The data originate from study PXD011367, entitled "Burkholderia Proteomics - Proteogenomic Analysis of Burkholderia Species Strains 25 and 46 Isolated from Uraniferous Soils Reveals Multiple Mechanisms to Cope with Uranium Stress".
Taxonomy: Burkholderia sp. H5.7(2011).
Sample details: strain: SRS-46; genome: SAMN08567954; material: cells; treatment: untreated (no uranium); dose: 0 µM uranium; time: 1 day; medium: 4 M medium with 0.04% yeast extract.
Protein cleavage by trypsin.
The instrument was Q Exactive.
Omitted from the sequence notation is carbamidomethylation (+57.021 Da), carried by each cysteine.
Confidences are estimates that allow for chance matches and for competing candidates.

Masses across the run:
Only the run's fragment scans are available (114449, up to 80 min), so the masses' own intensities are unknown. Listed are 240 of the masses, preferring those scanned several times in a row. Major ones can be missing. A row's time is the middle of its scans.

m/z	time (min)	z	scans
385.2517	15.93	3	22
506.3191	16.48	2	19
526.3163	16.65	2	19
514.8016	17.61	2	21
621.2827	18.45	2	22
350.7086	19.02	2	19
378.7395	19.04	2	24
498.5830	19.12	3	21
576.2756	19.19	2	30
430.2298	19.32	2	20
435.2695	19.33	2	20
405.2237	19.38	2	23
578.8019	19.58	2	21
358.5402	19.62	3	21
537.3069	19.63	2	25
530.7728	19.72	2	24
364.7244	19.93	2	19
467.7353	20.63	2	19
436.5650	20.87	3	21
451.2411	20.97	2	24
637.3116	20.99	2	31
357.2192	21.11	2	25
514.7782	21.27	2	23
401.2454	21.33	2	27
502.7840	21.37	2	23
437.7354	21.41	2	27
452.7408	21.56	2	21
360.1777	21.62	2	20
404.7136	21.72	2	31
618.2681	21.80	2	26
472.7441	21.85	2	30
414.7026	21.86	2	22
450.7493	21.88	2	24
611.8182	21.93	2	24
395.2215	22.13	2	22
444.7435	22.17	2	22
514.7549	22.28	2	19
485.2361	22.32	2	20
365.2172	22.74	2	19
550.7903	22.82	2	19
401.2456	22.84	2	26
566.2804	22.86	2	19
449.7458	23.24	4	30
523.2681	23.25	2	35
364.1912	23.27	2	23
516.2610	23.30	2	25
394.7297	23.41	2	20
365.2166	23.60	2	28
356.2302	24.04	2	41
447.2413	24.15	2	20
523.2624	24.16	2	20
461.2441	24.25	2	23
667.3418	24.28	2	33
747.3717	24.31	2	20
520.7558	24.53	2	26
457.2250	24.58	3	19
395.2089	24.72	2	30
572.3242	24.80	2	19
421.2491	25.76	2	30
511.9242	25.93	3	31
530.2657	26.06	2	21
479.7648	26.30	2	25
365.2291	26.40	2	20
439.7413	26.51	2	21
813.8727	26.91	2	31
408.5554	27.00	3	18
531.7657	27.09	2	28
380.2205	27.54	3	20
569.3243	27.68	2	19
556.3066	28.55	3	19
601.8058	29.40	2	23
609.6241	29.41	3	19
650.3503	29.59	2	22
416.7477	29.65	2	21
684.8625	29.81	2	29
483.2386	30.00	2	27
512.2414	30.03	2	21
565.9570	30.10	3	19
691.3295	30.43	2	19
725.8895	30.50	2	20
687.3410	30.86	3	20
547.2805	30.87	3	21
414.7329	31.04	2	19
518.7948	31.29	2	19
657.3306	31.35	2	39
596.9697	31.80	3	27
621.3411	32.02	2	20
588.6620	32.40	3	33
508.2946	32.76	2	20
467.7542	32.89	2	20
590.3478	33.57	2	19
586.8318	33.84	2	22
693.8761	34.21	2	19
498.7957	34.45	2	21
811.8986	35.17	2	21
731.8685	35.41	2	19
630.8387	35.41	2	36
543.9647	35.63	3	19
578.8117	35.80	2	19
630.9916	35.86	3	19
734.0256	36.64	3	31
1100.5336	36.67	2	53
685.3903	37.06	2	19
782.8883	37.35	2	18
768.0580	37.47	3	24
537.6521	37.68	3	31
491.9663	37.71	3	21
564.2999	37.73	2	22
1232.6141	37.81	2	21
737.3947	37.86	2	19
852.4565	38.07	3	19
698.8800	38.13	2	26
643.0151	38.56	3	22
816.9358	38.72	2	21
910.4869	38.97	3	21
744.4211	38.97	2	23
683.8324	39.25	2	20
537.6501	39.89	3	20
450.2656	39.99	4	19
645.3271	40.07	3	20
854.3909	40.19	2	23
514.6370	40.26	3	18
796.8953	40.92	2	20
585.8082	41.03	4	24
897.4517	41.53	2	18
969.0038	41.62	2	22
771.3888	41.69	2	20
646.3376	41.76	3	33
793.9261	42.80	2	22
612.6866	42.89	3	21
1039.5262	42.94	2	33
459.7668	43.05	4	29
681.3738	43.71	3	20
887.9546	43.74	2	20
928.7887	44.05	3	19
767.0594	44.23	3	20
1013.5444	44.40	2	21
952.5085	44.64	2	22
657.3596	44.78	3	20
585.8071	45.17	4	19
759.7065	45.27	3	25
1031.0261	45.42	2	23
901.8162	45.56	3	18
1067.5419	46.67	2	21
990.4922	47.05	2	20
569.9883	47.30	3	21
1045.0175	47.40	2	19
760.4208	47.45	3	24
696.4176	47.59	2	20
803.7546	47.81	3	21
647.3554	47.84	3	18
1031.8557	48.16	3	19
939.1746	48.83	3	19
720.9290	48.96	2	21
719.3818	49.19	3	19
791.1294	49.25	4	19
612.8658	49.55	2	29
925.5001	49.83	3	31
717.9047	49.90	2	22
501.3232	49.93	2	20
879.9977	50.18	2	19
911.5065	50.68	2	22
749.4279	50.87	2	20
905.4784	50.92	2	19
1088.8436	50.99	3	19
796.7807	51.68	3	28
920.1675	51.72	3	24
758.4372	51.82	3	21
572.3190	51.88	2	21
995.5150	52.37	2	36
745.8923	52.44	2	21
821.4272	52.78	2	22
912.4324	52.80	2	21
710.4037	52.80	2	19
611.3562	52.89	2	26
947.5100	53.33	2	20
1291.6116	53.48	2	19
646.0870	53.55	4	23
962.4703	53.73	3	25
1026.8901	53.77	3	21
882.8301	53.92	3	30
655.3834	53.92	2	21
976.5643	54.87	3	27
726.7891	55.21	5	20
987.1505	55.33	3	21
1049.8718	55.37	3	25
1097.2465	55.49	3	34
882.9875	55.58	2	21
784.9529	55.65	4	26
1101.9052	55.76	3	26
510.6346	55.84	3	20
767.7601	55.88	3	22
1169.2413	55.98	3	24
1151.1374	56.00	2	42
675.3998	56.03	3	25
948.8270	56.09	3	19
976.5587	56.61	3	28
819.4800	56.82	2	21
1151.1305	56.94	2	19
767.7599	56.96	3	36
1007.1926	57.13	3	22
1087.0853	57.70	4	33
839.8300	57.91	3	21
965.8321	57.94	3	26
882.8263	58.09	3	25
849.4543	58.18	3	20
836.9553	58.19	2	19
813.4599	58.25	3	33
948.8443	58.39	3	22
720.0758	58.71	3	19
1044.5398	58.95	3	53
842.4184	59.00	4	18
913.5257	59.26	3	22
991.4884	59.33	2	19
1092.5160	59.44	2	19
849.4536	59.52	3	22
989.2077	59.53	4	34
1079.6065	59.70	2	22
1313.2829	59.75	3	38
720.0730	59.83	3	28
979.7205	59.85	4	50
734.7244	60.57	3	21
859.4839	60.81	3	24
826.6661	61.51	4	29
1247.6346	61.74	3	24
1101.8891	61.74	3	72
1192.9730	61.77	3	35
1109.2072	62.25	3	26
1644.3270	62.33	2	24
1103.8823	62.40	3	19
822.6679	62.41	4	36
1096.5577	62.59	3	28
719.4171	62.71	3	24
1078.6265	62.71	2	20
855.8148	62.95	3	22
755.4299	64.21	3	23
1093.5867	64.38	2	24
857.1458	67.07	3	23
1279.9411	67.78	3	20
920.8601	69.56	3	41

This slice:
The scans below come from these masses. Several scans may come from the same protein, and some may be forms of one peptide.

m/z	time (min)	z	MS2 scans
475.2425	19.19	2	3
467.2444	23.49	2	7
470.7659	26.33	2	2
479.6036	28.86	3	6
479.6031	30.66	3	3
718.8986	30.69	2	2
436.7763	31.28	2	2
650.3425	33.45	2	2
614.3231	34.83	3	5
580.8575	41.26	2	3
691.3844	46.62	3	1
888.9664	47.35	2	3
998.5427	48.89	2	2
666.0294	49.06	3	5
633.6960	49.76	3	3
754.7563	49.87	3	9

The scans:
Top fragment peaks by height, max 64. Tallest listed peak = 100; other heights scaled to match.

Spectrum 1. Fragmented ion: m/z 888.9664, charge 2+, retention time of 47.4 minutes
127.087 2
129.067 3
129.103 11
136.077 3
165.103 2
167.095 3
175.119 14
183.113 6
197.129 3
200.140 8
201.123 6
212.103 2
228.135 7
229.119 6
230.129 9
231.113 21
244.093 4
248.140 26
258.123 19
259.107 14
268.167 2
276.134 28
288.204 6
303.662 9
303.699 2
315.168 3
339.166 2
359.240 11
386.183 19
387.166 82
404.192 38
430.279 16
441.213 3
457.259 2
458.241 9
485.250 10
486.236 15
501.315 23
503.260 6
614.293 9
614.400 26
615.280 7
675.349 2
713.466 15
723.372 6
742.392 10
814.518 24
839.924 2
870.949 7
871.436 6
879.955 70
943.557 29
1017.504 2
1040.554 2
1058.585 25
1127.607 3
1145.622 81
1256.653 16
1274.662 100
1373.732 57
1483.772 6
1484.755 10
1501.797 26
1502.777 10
Explained peaks: 175.119 y1 +R; 288.204 y2 +L; 359.240 y3 +A; 430.279 y4 +A; 501.315 y5 +A; 614.400 y6 +L; 713.466 y7 +V; 814.518 y8 +T; 943.557 y9 +E; 1058.585 y10 +D; 1145.622 y11 +S; 1274.662 y12 +E; 1373.732 y13 +V; 1501.797 y14 +Q; 276.134 b2 +QF; 404.192 b3 +Q; 503.260 b4 +V; 1127.607 y11-H2O; 1256.653 y12-H2O; 1483.772 y14-H2O; 1484.755 y14-NH3; 742.392 y14-H2O^2; 258.123 b2-H2O; 259.107 b2-NH3; 386.183 b3-H2O; 387.166 b3-NH3; 485.250 b4-H2O; 486.236 b4-NH3; 614.293 b5-H2O; 615.280 b5-NH3; 248.140 a2; 879.955 precursor-H2O^2; 183.113 internal TV-H2O; 200.140 internal QV-CO; 201.123 internal TV; 228.135 internal QV; 229.119 internal VE
Peptide call: QFQVESDETVLAAALR
Certainty: 0.99
Also possible: none in contention
From: 2Fe-2S iron-sulfur cluster binding domain protein (DM43_5312, A0AA88Z8G1, Burkholderia cepacia)

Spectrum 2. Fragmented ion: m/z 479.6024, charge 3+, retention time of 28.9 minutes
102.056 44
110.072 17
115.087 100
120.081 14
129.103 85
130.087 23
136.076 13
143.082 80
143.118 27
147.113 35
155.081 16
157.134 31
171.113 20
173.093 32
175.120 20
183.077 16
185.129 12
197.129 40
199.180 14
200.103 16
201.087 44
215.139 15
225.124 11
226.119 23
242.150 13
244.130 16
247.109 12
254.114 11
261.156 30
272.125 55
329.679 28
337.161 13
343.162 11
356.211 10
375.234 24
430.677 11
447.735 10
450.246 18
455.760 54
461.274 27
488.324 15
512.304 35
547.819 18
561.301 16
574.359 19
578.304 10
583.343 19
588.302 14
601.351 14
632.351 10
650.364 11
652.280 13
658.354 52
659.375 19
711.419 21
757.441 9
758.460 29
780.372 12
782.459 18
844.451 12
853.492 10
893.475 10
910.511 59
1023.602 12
Explained peaks: 147.113 y1 +K; 261.156 y2 +N; 461.274 y4 +TV; 574.359 y5 +I; 711.419 y6 +H; 356.211 y6^2; 782.459 y7 +A; 853.492 y8 +A; 910.511 y9 +G; 455.760 y9^2; 1023.602 y10 +L; 512.304 y10^2; 547.819 y11^2 +A; 583.343 y12^2 +A; 143.082 b2 +AA; 272.125 b3 +E; 343.162 b4 +A; 129.103 y1-H2O; 130.087 y1-NH3; 893.475 y9-NH3; 254.114 b3-H2O; 115.087 a2; 244.130 a3; 143.118 internal LG-CO; 157.134 internal AL-CO; 171.113 internal LG; 173.093 internal AE-CO; 183.077 internal AE-H2O; 185.129 internal AL; 197.129 internal IT-H2O; 200.103 internal GAA; 201.087 internal AE; 215.139 internal IT; 242.150 internal ALG; 337.161 internal GAAH; 102.056 E immonium; 110.072 H immonium
Peptide call: AAEAALGAAHITVNK
Certainty: 0.99
Also possible: none in contention
From: Serine hydroxymethyltransferase (glyA, A0A1B4LK67, Burkholderia ubonensis)

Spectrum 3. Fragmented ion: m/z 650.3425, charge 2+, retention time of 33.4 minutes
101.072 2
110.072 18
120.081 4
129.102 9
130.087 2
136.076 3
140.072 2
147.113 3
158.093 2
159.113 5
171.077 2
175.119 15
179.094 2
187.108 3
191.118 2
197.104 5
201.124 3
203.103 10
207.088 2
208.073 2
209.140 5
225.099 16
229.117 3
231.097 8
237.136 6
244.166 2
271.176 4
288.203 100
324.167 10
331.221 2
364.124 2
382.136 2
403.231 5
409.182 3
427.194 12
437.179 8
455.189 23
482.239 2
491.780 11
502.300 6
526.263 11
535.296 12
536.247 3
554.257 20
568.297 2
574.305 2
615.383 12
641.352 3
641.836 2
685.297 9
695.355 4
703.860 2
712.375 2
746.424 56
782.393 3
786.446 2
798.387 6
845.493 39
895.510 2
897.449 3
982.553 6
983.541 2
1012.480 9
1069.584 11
Explained peaks: 175.119 y1 +R; 288.203 y2 +L; 403.231 y3 +D; 502.300 y4 +V; 615.383 y5 +L; 746.424 y6 +M; 845.493 y7 +V; 982.553 y8 +H; 491.780 y8^2; 1069.584 y9 +S; 535.296 y9^2; 231.097 b2 +TE; 455.189 b4 +SH; 554.257 b5 +V; 685.297 b6 +M; 798.387 b7 +L; 897.449 b8 +V; 1012.480 b9 +D; 158.093 y1-NH3; 271.176 y2-NH3; 437.179 b4-H2O; 536.247 b5-H2O; 203.103 a2; 427.194 a4; 526.263 a5; 197.104 internal SH-CO; 201.124 internal DL-CO; 207.088 internal SH-H2O; 209.140 internal HV-CO; 225.099 internal SH; 229.117 internal DL; 237.136 internal HV; 324.167 internal SHV; 110.072 H immonium
Peptide call: TESHVMLVDLR
Certainty: 0.99
Also possible: none in contention
From: Serine hydroxymethyltransferase (glyA, A0A1B4LK67, Burkholderia ubonensis)

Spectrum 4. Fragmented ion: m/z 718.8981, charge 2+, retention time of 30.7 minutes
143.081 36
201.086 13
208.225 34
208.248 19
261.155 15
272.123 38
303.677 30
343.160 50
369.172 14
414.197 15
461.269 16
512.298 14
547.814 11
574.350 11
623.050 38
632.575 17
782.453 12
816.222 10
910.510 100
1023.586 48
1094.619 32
Same neutral mass as scan 2, in a different charge state, but 2 min later. Recurring here: that scan's y2, y4, y5, y7, y9, y10, y10^2 and y11^2.
Explained peaks: 261.155 y2 +NK; 461.269 y4 +TV; 574.350 y5 +I; 782.453 y7 +AH; 910.510 y9 +GA; 1023.586 y10 +L; 512.298 y10^2; 1094.619 y11 +A; 547.814 y11^2; 143.081 b2 +AA; 272.123 b3 +E; 343.160 b4 +A; 414.197 b5 +A; 201.086 internal AE
Peptide call: AAEAALGAAHITVNK
Certainty: 0.99
Also possible: none in contention
From: Serine hydroxymethyltransferase (glyA, A0A1B4LK67, Burkholderia ubonensis)

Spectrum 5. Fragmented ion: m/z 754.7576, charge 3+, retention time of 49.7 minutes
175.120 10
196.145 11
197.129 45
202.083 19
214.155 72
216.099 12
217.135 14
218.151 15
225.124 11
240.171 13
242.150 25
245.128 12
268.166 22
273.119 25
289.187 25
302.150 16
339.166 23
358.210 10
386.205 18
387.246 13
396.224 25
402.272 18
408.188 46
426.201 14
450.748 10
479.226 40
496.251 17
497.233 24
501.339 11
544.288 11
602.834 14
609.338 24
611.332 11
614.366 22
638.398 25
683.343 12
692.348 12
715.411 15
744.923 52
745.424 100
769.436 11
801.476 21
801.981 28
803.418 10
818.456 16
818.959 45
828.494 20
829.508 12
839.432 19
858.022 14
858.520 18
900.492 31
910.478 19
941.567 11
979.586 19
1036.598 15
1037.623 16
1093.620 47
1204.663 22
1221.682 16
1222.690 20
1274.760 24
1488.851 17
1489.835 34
Explained peaks: 218.151 y2 +AK; 289.187 y3 +A; 402.272 y4 +I; 501.339 y5 +V; 638.398 y6 +H; 769.436 y7 +M; 979.586 y9 +PL; 1036.598 y10 +G; 1093.620 y11 +G; 1221.682 y12 +Q; 1488.851 y15 +PGI; 744.923 y15^2; 818.456 y16^2 +F; 242.150 b2 +QI; 1204.663 y12-NH3; 602.834 y12-NH3^2; 225.124 b2-NH3; 339.166 b3-NH3; 426.201 b4-NH3; 496.251 b5-H2O; 497.233 b5-NH3; 609.338 b6-H2O; 910.478 b9-H2O; 214.155 a2; 268.166 internal PGI; 273.119 internal NSA; 302.150 internal FPG; 358.210 internal IFP; 386.205 internal INSA; 396.224 internal PGIQ; 1222.690 y12 13C
Peptide call: QINSAIFPGIQGGPLMHVIAAK
Certainty: 0.99
Also possible: none in contention
From: Serine hydroxymethyltransferase (glyA, A0A1B4LK67, Burkholderia ubonensis)

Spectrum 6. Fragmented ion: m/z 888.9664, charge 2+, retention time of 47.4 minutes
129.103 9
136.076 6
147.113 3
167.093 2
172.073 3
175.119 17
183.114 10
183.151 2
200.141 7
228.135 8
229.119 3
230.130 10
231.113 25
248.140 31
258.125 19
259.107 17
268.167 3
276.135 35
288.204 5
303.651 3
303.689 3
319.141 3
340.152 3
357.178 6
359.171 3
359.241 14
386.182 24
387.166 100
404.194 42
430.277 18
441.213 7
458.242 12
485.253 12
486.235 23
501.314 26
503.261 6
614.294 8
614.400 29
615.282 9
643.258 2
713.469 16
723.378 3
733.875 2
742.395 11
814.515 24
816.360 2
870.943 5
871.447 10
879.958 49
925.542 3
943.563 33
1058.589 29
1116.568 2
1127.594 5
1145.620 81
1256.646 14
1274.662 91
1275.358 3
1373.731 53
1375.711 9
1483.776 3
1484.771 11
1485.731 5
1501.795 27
Same precursor as scan 1 and at about the same time. Shared peaks include that scan's y7, y8, y9, y10, y11, y12, y13 and y14.
Explained peaks: 175.119 y1 +R; 288.204 y2 +L; 359.241 y3 +A; 430.277 y4 +A; 501.314 y5 +A; 614.400 y6 +L; 713.469 y7 +V; 814.515 y8 +T; 943.563 y9 +E; 1058.589 y10 +D; 1145.620 y11 +S; 1274.662 y12 +E; 1373.731 y13 +V; 1501.795 y14 +Q; 276.135 b2 +QF; 404.194 b3 +Q; 503.261 b4 +V; 925.542 y9-H2O; 1256.646 y12-H2O; 1483.776 y14-H2O; 1484.771 y14-NH3; 742.395 y14-H2O^2; 258.125 b2-H2O; 259.107 b2-NH3; 386.182 b3-H2O; 387.166 b3-NH3; 485.253 b4-H2O; 486.235 b4-NH3; 614.294 b5-H2O; 615.282 b5-NH3; 816.360 b7-H2O; 248.140 a2; 879.958 precursor-H2O^2; 200.141 internal QV-CO; 228.135 internal QV; 229.119 internal VE; 357.178 internal QVE
Peptide call: QFQVESDETVLAAALR
Certainty: 0.99
Also possible: none in contention
From: 2Fe-2S iron-sulfur cluster binding domain protein (DM43_5312, A0AA88Z8G1, Burkholderia cepacia)

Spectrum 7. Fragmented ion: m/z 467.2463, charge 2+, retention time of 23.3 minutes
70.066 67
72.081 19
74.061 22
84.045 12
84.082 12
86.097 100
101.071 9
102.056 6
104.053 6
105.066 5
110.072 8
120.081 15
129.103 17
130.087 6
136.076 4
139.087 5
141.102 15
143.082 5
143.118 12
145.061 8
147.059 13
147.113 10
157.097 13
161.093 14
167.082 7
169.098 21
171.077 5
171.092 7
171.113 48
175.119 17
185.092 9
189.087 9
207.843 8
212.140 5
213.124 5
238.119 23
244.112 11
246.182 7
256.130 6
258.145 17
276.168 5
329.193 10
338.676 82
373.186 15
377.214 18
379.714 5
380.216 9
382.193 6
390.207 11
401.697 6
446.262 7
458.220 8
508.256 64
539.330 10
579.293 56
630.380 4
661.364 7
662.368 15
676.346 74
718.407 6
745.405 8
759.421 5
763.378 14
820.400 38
Explained peaks: 175.119 y1 +R; 276.168 y2 +T; 377.214 y3 +T; 508.256 y4 +M; 579.293 y5 +A; 676.346 y6 +P; 338.676 y6^2; 763.378 y7 +S; 382.193 y7^2; 820.400 y8 +G; 171.113 b2 +LG; 258.145 b3 +S; 373.186 y7-H2O^2; 401.697 y8-H2O^2; 143.118 a2; 141.102 internal PA-CO; 145.061 internal GS; 157.097 internal SP-CO; 167.082 internal SP-H2O; 169.098 internal PA; 185.092 internal SP; 238.119 internal SPA-H2O; 256.130 internal SPA; 70.066 P immonium; 74.061 T immonium; 86.097 L/I immonium; 104.053 M immonium
Peptide call: LGSPAMTTR
Certainty: 0.99
Also possible: none in contention
From: Serine hydroxymethyltransferase (glyA, A0A1B4LK67, Burkholderia ubonensis)

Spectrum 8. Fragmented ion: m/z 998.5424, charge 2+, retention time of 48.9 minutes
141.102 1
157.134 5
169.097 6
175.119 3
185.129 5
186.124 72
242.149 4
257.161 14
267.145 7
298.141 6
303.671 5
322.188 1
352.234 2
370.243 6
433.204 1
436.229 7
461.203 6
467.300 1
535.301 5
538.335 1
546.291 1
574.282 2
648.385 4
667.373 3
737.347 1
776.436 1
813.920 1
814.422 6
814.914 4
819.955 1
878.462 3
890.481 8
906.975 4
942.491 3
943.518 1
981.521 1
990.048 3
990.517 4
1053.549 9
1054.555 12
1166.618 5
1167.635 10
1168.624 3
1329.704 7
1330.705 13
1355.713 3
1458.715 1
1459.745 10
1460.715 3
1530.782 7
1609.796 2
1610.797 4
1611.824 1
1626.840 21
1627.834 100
Explained peaks: 175.119 y1 +R; 322.188 y2 +F; 436.229 y3 +N; 535.301 y4 +V; 648.385 y5 +L; 776.436 y6 +Q; 890.481 y7 +N; 1053.549 y8 +Y; 1166.618 y9 +L; 1329.704 y10 +Y; 1458.715 y11 +E; 1626.840 y13 +PA; 813.920 y13^2; 185.129 b2 +LA; 242.149 b3 +G; 370.243 b4 +K; 467.300 b5 +P; 538.335 b6 +A; 667.373 b7 +E; 943.518 b9 +YL; 1609.796 y13-NH3; 352.234 b4-H2O; 1330.705 b12-H2O; 157.134 a2; 257.161 internal AGK; 298.141 internal PAE; 461.203 internal PAEY; 737.347 internal PAEYLY
Peptide call: LAGKPAEYLYNQLVNFR
Certainty: 0.99
Also possible: none in contention
From: C-type cytochrome (CO711_05645, A0AAQ2BMB8, Burkholderia cepacia)

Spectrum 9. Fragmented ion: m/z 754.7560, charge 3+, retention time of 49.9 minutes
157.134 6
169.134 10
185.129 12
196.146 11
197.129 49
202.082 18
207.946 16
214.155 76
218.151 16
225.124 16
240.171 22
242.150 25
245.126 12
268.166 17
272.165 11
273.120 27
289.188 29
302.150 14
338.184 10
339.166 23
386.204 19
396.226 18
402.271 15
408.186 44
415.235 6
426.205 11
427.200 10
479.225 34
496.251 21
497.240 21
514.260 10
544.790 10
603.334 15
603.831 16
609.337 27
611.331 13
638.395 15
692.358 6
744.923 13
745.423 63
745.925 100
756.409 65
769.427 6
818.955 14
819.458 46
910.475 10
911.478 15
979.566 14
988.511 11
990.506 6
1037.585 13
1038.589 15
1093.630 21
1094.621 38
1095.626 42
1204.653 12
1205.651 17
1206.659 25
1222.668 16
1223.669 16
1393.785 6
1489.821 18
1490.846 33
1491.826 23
The same precursor as scan 5 and at about the same time. Recurring here: scan 5's y2, y3, y4, y6, y7, y9, y11 and y15^2.
Explained peaks: 218.151 y2 +AK; 289.188 y3 +A; 402.271 y4 +I; 638.395 y6 +HV; 769.427 y7 +M; 979.566 y9 +PL; 1093.630 y11 +GG; 611.331 y12^2 +Q; 744.923 y15^2 +PGI; 242.150 b2 +QI; 514.260 b5 +NSA; 272.165 y3-NH3; 1204.653 y12-NH3; 225.124 b2-NH3; 338.184 b3-H2O; 339.166 b3-NH3; 426.205 b4-NH3; 496.251 b5-H2O; 497.240 b5-NH3; 609.337 b6-H2O; 756.409 b7-H2O; 910.475 b9-H2O; 911.478 b9-NH3; 214.155 a2; 268.166 internal PGI; 273.120 internal NSA; 302.150 internal FPG; 386.204 internal INSA; 396.226 internal PGIQ; 415.235 internal IFPG; 1205.651 y12-NH3 13C
Peptide call: QINSAIFPGIQGGPLMHVIAAK
Certainty: 0.99
Also possible: none in contention
From: Serine hydroxymethyltransferase (glyA, A0A1B4LK67, Burkholderia ubonensis)

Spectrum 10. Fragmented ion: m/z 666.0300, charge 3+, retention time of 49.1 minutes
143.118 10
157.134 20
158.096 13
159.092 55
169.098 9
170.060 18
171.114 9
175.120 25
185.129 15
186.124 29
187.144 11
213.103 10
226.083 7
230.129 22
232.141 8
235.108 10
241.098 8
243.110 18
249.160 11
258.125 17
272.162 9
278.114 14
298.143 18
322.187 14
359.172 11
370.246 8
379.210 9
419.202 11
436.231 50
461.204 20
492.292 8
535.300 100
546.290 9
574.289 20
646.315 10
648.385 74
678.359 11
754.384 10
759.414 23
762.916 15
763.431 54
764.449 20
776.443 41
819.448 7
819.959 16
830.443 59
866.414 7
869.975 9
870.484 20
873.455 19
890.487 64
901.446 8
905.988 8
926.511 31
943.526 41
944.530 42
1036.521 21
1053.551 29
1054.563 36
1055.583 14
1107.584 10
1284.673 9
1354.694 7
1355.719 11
The same neutral mass as scan 8, at another charge and at about the same time. Shared peaks include that scan's y1, y2, y3, y4, y5, y6, y7 and y8.
Explained peaks: 175.120 y1 +R; 322.187 y2 +F; 436.231 y3 +N; 535.300 y4 +V; 648.385 y5 +L; 776.443 y6 +Q; 890.487 y7 +N; 1053.551 y8 +Y; 185.129 b2 +LA; 370.246 b4 +GK; 830.443 b8; 943.526 b9 +L; 419.202 y3-NH3; 759.414 y6-NH3; 873.455 y7-NH3; 1036.521 y8-NH3; 157.134 a2; 169.098 internal PA; 186.124 internal GK; 243.110 internal NQ; 278.114 internal YN; 298.143 internal PAE; 461.204 internal PAEY; 574.289 internal PAEYL; 944.530 b9 13C; 1054.563 y8 13C
Peptide call: LAGKPAEYLYNQLVNFR
Certainty: 0.99
Also possible: none in contention
From: C-type cytochrome (CO711_05645, A0AAQ2BMB8, Burkholderia cepacia)

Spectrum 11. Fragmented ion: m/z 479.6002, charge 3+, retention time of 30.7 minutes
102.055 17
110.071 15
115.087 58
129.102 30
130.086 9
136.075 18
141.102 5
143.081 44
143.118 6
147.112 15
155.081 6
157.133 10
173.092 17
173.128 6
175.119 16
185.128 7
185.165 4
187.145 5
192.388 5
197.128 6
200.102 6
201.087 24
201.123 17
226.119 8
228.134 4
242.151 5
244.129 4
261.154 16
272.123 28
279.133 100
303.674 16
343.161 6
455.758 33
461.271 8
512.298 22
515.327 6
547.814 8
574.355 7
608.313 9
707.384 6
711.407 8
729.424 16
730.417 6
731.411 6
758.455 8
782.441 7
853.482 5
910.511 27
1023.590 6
Same neutral mass as scan 4, in a different charge state and at about the same time. The peaks in common include that scan's y2, y4, y5, y7, y9, y10, y10^2 and y11^2.
Explained peaks: 147.112 y1 +K; 261.154 y2 +N; 461.271 y4 +TV; 574.355 y5 +I; 711.407 y6 +H; 782.441 y7 +A; 853.482 y8 +A; 910.511 y9 +G; 455.758 y9^2; 1023.590 y10 +L; 512.298 y10^2; 547.814 y11^2 +A; 143.081 b2 +AA; 272.123 b3 +E; 343.161 b4 +A; 129.102 y1-H2O; 130.086 y1-NH3; 115.087 a2; 244.129 a3; 157.133 internal AL-CO; 173.092 internal AE-CO; 173.128 internal TV-CO; 185.128 internal AL; 200.102 internal GAA; 201.087 internal AE; 201.123 internal TV; 242.151 internal ALG; 102.055 E immonium; 110.071 H immonium
Peptide call: AAEAALGAAHITVNK
Certainty: 0.99
Also possible: none in contention
From: Serine hydroxymethyltransferase (glyA, A0A1B4LK67, Burkholderia ubonensis)

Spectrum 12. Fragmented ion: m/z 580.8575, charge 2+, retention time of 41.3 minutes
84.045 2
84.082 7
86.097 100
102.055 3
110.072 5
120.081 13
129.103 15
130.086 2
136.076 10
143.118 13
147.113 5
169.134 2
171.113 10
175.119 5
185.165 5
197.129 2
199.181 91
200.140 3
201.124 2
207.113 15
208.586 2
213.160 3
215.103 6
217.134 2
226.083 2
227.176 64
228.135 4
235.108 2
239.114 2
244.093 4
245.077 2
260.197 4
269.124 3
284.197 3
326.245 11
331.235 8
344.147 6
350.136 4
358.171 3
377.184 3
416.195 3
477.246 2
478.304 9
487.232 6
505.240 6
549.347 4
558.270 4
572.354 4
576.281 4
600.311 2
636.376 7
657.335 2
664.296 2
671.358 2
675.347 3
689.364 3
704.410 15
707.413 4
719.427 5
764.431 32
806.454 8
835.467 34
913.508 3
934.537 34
Explained peaks: 147.113 y1 +K; 260.197 y2 +L; 331.235 y3 +A; 478.304 y4 +F; 636.376 y6 +SA; 707.413 y7 +A; 764.431 y8 +G; 835.467 y9 +A; 934.537 y10 +V; 227.176 b2 +LI; 326.245 b3 +V; 129.103 y1-H2O; 130.086 y1-NH3; 199.181 a2; 143.118 internal VA-CO; 171.113 internal VA; 185.165 internal IV-CO; 213.160 internal IV; 228.135 internal VAG; 284.197 internal IVA; 377.184 internal ASAF; 84.082 K-NH3 immonium; 86.097 L/I immonium; 120.081 F immonium
Peptide call: LIVAGASAFALK
Certainty: 0.99
Also possible: none in contention
From: Serine hydroxymethyltransferase (glyA, A0A1B4LK67, Burkholderia ubonensis)

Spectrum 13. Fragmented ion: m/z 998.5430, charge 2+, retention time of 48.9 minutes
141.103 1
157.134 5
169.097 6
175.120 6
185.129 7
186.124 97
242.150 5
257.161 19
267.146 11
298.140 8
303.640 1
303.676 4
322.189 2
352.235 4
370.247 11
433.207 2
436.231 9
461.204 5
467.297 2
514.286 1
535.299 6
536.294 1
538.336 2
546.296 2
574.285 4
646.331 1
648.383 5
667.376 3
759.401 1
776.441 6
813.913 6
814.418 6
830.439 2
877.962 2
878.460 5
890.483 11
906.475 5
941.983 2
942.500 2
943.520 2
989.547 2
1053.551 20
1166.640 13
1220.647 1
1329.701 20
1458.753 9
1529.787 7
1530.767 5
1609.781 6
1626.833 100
Same precursor as scan 8 and at about the same time. Shared peaks include that scan's y5, y6, y7, y8, y9, y10, y13 and y13^2.
Explained peaks: 175.120 y1 +R; 322.189 y2 +F; 436.231 y3 +N; 535.299 y4 +V; 648.383 y5 +L; 776.441 y6 +Q; 890.483 y7 +N; 1053.551 y8 +Y; 1166.640 y9 +L; 1329.701 y10 +Y; 1458.753 y11 +E; 1529.787 y12 +A; 1626.833 y13 +P; 813.913 y13^2; 877.962 y14^2 +K; 906.475 y15^2 +G; 941.983 y16^2 +A; 185.129 b2 +LA; 242.150 b3 +G; 370.247 b4 +K; 467.297 b5 +P; 538.336 b6 +A; 667.376 b7 +E; 830.439 b8 +Y; 943.520 b9 +L; 1220.647 b11 +YN; 1609.781 y13-NH3; 352.235 b4-H2O; 157.134 a2; 989.547 precursor-H2O^2; 141.103 internal PA-CO; 169.097 internal PA; 186.124 internal GK; 257.161 internal AGK; 298.140 internal PAE; 461.204 internal PAEY; 574.285 internal PAEYL; 814.418 y13^2 13C
Peptide call: LAGKPAEYLYNQLVNFR
Certainty: 0.99
Also possible: none in contention
From: C-type cytochrome (CO711_05645, A0AAQ2BMB8, Burkholderia cepacia)

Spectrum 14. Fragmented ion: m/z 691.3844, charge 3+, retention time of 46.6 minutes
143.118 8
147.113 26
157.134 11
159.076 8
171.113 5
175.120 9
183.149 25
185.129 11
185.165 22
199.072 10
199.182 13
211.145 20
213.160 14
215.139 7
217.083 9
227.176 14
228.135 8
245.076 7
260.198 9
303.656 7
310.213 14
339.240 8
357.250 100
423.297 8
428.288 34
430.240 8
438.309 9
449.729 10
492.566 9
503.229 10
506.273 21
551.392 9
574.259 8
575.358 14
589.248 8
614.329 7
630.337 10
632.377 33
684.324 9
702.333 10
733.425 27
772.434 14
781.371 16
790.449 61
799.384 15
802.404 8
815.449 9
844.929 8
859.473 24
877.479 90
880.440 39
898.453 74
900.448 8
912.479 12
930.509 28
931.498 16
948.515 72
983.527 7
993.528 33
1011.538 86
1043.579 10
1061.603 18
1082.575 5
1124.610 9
Explained peaks: -
Peptide call: unidentified

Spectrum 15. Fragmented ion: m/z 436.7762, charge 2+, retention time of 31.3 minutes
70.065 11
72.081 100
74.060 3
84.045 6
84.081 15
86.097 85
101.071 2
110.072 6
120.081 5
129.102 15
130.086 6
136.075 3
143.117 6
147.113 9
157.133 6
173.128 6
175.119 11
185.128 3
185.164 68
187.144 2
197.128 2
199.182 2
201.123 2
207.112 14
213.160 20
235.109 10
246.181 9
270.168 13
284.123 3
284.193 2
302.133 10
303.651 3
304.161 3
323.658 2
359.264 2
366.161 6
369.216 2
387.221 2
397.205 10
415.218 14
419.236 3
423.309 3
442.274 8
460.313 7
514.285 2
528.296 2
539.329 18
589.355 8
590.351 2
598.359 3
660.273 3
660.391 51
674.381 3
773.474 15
Explained peaks: 147.113 y1 +K; 246.181 y2 +V; 359.264 y3 +L; 460.313 y4 +T; 589.355 y5 +E; 660.391 y6 +A; 773.474 y7 +L; 213.160 b2 +VL; 284.193 b3 +A; 514.285 b5 +ET; 129.102 y1-H2O; 130.086 y1-NH3; 185.164 a2; 157.133 internal LA-CO; 185.128 internal LA; 284.123 internal AET-H2O; 302.133 internal AET; 415.218 internal LAET; 72.081 V immonium; 74.060 T immonium; 84.045 E-H2O immonium; 84.081 K-NH3 immonium; 86.097 L/I immonium
Peptide call: VLAETLVK
Certainty: 0.99
Also possible: none in contention
From: Serine hydroxymethyltransferase (glyA, A0A1B4LK67, Burkholderia ubonensis)

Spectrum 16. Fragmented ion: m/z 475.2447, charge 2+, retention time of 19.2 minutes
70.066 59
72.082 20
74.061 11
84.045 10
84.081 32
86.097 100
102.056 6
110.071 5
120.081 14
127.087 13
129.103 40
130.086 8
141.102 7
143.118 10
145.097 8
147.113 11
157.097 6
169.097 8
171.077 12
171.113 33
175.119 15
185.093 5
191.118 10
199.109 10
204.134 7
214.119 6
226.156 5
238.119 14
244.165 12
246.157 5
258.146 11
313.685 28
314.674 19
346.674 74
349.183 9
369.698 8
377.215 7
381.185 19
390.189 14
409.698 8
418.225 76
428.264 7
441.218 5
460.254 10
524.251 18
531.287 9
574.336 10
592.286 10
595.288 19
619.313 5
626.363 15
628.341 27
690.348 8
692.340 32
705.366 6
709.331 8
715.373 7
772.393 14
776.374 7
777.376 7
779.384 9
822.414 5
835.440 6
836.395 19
Relative to scan 7, this peptide measures about 16.00 Da heavier. The peaks in common include scan 7's b2, b3, y1 and y3. Moved by the same mass, divided by the ion's charge: scan 7's y4 to 524.251, y5 to 595.288, y6 to 692.340, y6^2 to 346.674, y7^2 to 390.189.
Explained peaks: 175.119 y1 +R; 377.215 y3 +TT; 524.251 y4 +M(ox); 595.288 y5 +A; 692.340 y6 +P; 346.674 y6^2; 390.189 y7^2 +S; 836.395 y8 +G; 171.113 b2 +LG; 258.146 b3 +S; 460.254 y4-CH4SO; 531.287 y5-CH4SO; 628.341 y6-CH4SO; 314.674 y6-CH4SO^2; 715.373 y7-CH4SO; 381.185 y7-H2O^2; 772.393 y8-CH4SO; 409.698 y8-H2O^2; 143.118 a2; 141.102 internal PA-CO; 157.097 internal SP-CO; 169.097 internal PA; 185.093 internal SP; 70.066 P immonium; 74.061 T immonium; 86.097 L/I immonium
Peptide call: LGSPAM(ox)TTR
Certainty: 0.99
Also possible: none in contention
From: Serine hydroxymethyltransferase (glyA, A0A1B4LK67, Burkholderia ubonensis)

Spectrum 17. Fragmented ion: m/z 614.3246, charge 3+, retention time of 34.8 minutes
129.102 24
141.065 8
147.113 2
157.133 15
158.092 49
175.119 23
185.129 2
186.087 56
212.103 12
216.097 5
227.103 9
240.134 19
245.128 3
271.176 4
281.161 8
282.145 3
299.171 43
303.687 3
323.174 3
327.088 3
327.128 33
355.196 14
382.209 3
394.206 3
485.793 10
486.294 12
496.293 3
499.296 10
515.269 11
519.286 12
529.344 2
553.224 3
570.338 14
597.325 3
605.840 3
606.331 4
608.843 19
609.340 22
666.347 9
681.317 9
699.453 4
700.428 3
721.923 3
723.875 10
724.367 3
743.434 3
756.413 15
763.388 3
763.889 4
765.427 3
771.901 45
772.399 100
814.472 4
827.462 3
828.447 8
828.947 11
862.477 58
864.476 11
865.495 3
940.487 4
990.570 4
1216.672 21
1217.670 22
Explained peaks: 175.119 y1 +R; 519.286 y5; 765.427 y7 +FV; 862.477 y8 +P; 990.570 y9 +K; 1216.672 y11 +PE; 608.843 y11^2; 666.347 y12^2 +D; 771.901 y14^2 +PN; 828.447 y15^2 +I; 186.087 b2 +NA; 299.171 b3 +I; 763.388 y14-NH3^2; 281.161 b3-H2O; 282.145 b3-NH3; 158.092 a2; 271.176 a3; 157.133 internal AI-CO; 185.129 internal AI; 212.103 internal PN; 227.103 internal PE; 245.128 internal PF; 327.128 internal PND; 355.196 internal PEK; 553.224 internal PNDPE; 681.317 internal PNDPEK; 609.340 y11^2 13C; 763.889 y14-NH3^2 13C; 828.947 y15^2 13C; 1217.670 y11 13C
Peptide call: NAIPNDPEKPFVTSGVR
Certainty: 0.99
Also possible: none in contention
From: Serine hydroxymethyltransferase (glyA, A0A1B4LK67, Burkholderia ubonensis)

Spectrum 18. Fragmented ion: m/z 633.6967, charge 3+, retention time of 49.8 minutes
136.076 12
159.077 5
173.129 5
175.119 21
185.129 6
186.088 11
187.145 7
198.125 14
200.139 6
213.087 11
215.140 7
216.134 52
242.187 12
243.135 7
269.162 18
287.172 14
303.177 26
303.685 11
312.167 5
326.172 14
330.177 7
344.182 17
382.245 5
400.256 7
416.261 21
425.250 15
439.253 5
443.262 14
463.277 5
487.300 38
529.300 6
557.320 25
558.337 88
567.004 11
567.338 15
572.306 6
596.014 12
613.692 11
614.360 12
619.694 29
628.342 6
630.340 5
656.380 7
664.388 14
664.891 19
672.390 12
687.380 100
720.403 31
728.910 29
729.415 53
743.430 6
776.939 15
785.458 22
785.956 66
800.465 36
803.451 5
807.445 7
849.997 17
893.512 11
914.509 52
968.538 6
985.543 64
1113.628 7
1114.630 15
Explained peaks: -
Peptide call: no peptide assigned

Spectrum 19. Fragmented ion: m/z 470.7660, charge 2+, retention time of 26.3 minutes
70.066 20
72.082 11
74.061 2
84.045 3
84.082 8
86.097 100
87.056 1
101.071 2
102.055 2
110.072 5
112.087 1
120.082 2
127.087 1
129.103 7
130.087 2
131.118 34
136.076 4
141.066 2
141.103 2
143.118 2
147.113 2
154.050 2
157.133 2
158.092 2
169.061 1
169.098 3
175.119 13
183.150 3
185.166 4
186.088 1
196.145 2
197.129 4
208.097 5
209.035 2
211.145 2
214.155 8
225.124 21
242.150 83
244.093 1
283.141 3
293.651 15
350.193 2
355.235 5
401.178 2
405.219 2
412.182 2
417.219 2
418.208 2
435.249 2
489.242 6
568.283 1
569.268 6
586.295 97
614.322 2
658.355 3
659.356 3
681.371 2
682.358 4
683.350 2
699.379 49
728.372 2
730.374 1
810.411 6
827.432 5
Explained peaks: 175.119 y1 +R; 418.208 y3 +NE; 489.242 y4 +A; 586.295 y5 +P; 293.651 y5^2; 699.379 y6 +L; 350.193 y6^2; 827.432 y7 +Q; 242.150 b2 +LQ; 355.235 b3 +L; 158.092 y1-NH3; 401.178 y3-NH3; 568.283 y5-H2O; 569.268 y5-NH3; 681.371 y6-H2O; 682.358 y6-NH3; 810.411 y7-NH3; 405.219 y7-H2O^2; 225.124 b2-NH3; 214.155 a2; 141.103 internal PA-CO; 169.098 internal PA; 183.150 internal LP-CO; 186.088 internal AN; 211.145 internal LP; 244.093 internal NE; 283.141 internal PAN; 412.182 internal PANE; 70.066 P immonium; 84.045 E-H2O immonium; 86.097 L/I immonium; 87.056 N immonium; 101.071 Q immonium; 102.055 E immonium; 112.087 R-NH3 immonium
Peptide call: LQLPANER
Certainty: 0.99
Also possible: none in contention
From: 2Fe-2S iron-sulfur cluster binding domain protein (DM43_5312, A0AA88Z8G1, Burkholderia cepacia)

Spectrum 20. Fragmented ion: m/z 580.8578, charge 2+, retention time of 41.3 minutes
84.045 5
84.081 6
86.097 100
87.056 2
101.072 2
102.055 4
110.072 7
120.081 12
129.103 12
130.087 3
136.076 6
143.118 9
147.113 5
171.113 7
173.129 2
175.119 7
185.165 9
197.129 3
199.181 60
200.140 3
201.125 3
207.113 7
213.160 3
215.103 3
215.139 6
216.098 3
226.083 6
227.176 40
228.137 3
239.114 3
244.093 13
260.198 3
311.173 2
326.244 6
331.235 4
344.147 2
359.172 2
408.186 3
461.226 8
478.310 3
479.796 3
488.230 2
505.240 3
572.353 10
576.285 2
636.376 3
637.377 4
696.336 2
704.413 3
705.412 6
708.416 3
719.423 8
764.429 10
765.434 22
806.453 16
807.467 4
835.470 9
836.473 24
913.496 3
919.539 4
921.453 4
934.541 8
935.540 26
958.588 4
Same precursor as scan 12 and at about the same time. Shared peaks include that scan's y1, y2, y3, y4, y6, y8, y9 and y10.
Explained peaks: 147.113 y1 +K; 260.198 y2 +L; 331.235 y3 +A; 478.310 y4 +F; 636.376 y6 +SA; 764.429 y8 +GA; 835.470 y9 +A; 934.541 y10 +V; 227.176 b2 +LI; 326.244 b3 +V; 129.103 y1-H2O; 130.087 y1-NH3; 199.181 a2; 572.353 precursor-NH3^2; 143.118 internal VA-CO; 171.113 internal VA; 185.165 internal IV-CO; 213.160 internal IV; 216.098 internal GAS; 228.137 internal VAG; 84.081 K-NH3 immonium; 86.097 L/I immonium; 120.081 F immonium
Peptide call: LIVAGASAFALK
Certainty: 0.99
Also possible: none in contention
From: Serine hydroxymethyltransferase (glyA, A0A1B4LK67, Burkholderia ubonensis)

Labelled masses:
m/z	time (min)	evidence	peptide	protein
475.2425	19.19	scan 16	LGSPAM(ox)TTR	glyA
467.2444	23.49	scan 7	LGSPAMTTR	glyA
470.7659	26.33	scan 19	LQLPANER	2Fe-2S iron-sulfur cluster binding domain protein (A0AA88Z8G1)
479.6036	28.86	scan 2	AAEAALGAAHITVNK	glyA
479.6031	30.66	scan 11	AAEAALGAAHITVNK	glyA
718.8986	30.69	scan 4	AAEAALGAAHITVNK	glyA
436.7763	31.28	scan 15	VLAETLVK	glyA
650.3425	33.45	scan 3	TESHVMLVDLR	glyA
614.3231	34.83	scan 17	NAIPNDPEKPFVTSGVR	glyA
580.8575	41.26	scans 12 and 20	LIVAGASAFALK	glyA
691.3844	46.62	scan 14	unassigned	-
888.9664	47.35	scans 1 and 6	QFQVESDETVLAAALR	2Fe-2S iron-sulfur cluster binding domain protein (A0AA88Z8G1)
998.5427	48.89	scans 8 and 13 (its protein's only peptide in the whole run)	LAGKPAEYLYNQLVNFR	C-type cytochrome (A0AAQ2BMB8) (rests on one peptide)
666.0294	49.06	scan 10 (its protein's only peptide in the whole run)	LAGKPAEYLYNQLVNFR	C-type cytochrome (A0AAQ2BMB8) (rests on one peptide)
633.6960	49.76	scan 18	unassigned	-
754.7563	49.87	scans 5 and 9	QINSAIFPGIQGGPLMHVIAAK	glyA

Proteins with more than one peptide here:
- Scans 1, 6 and 19: 2 peptides of 2Fe-2S iron-sulfur cluster binding domain protein (DM43_5312, A0AA88Z8G1, Burkholderia cepacia). These scans cover residues 13-28 and 122-129 of its 343 residues.
- Scans 2, 3, 4, 5, 7, 9, 11, 12, 15, 16, 17 and 20: 7 peptides of Serine hydroxymethyltransferase (glyA, A0A1B4LK67, Burkholderia ubonensis). These scans cover residues 170-181, 249-270, 295-302, 312-322 and 330-370 of its 415 residues.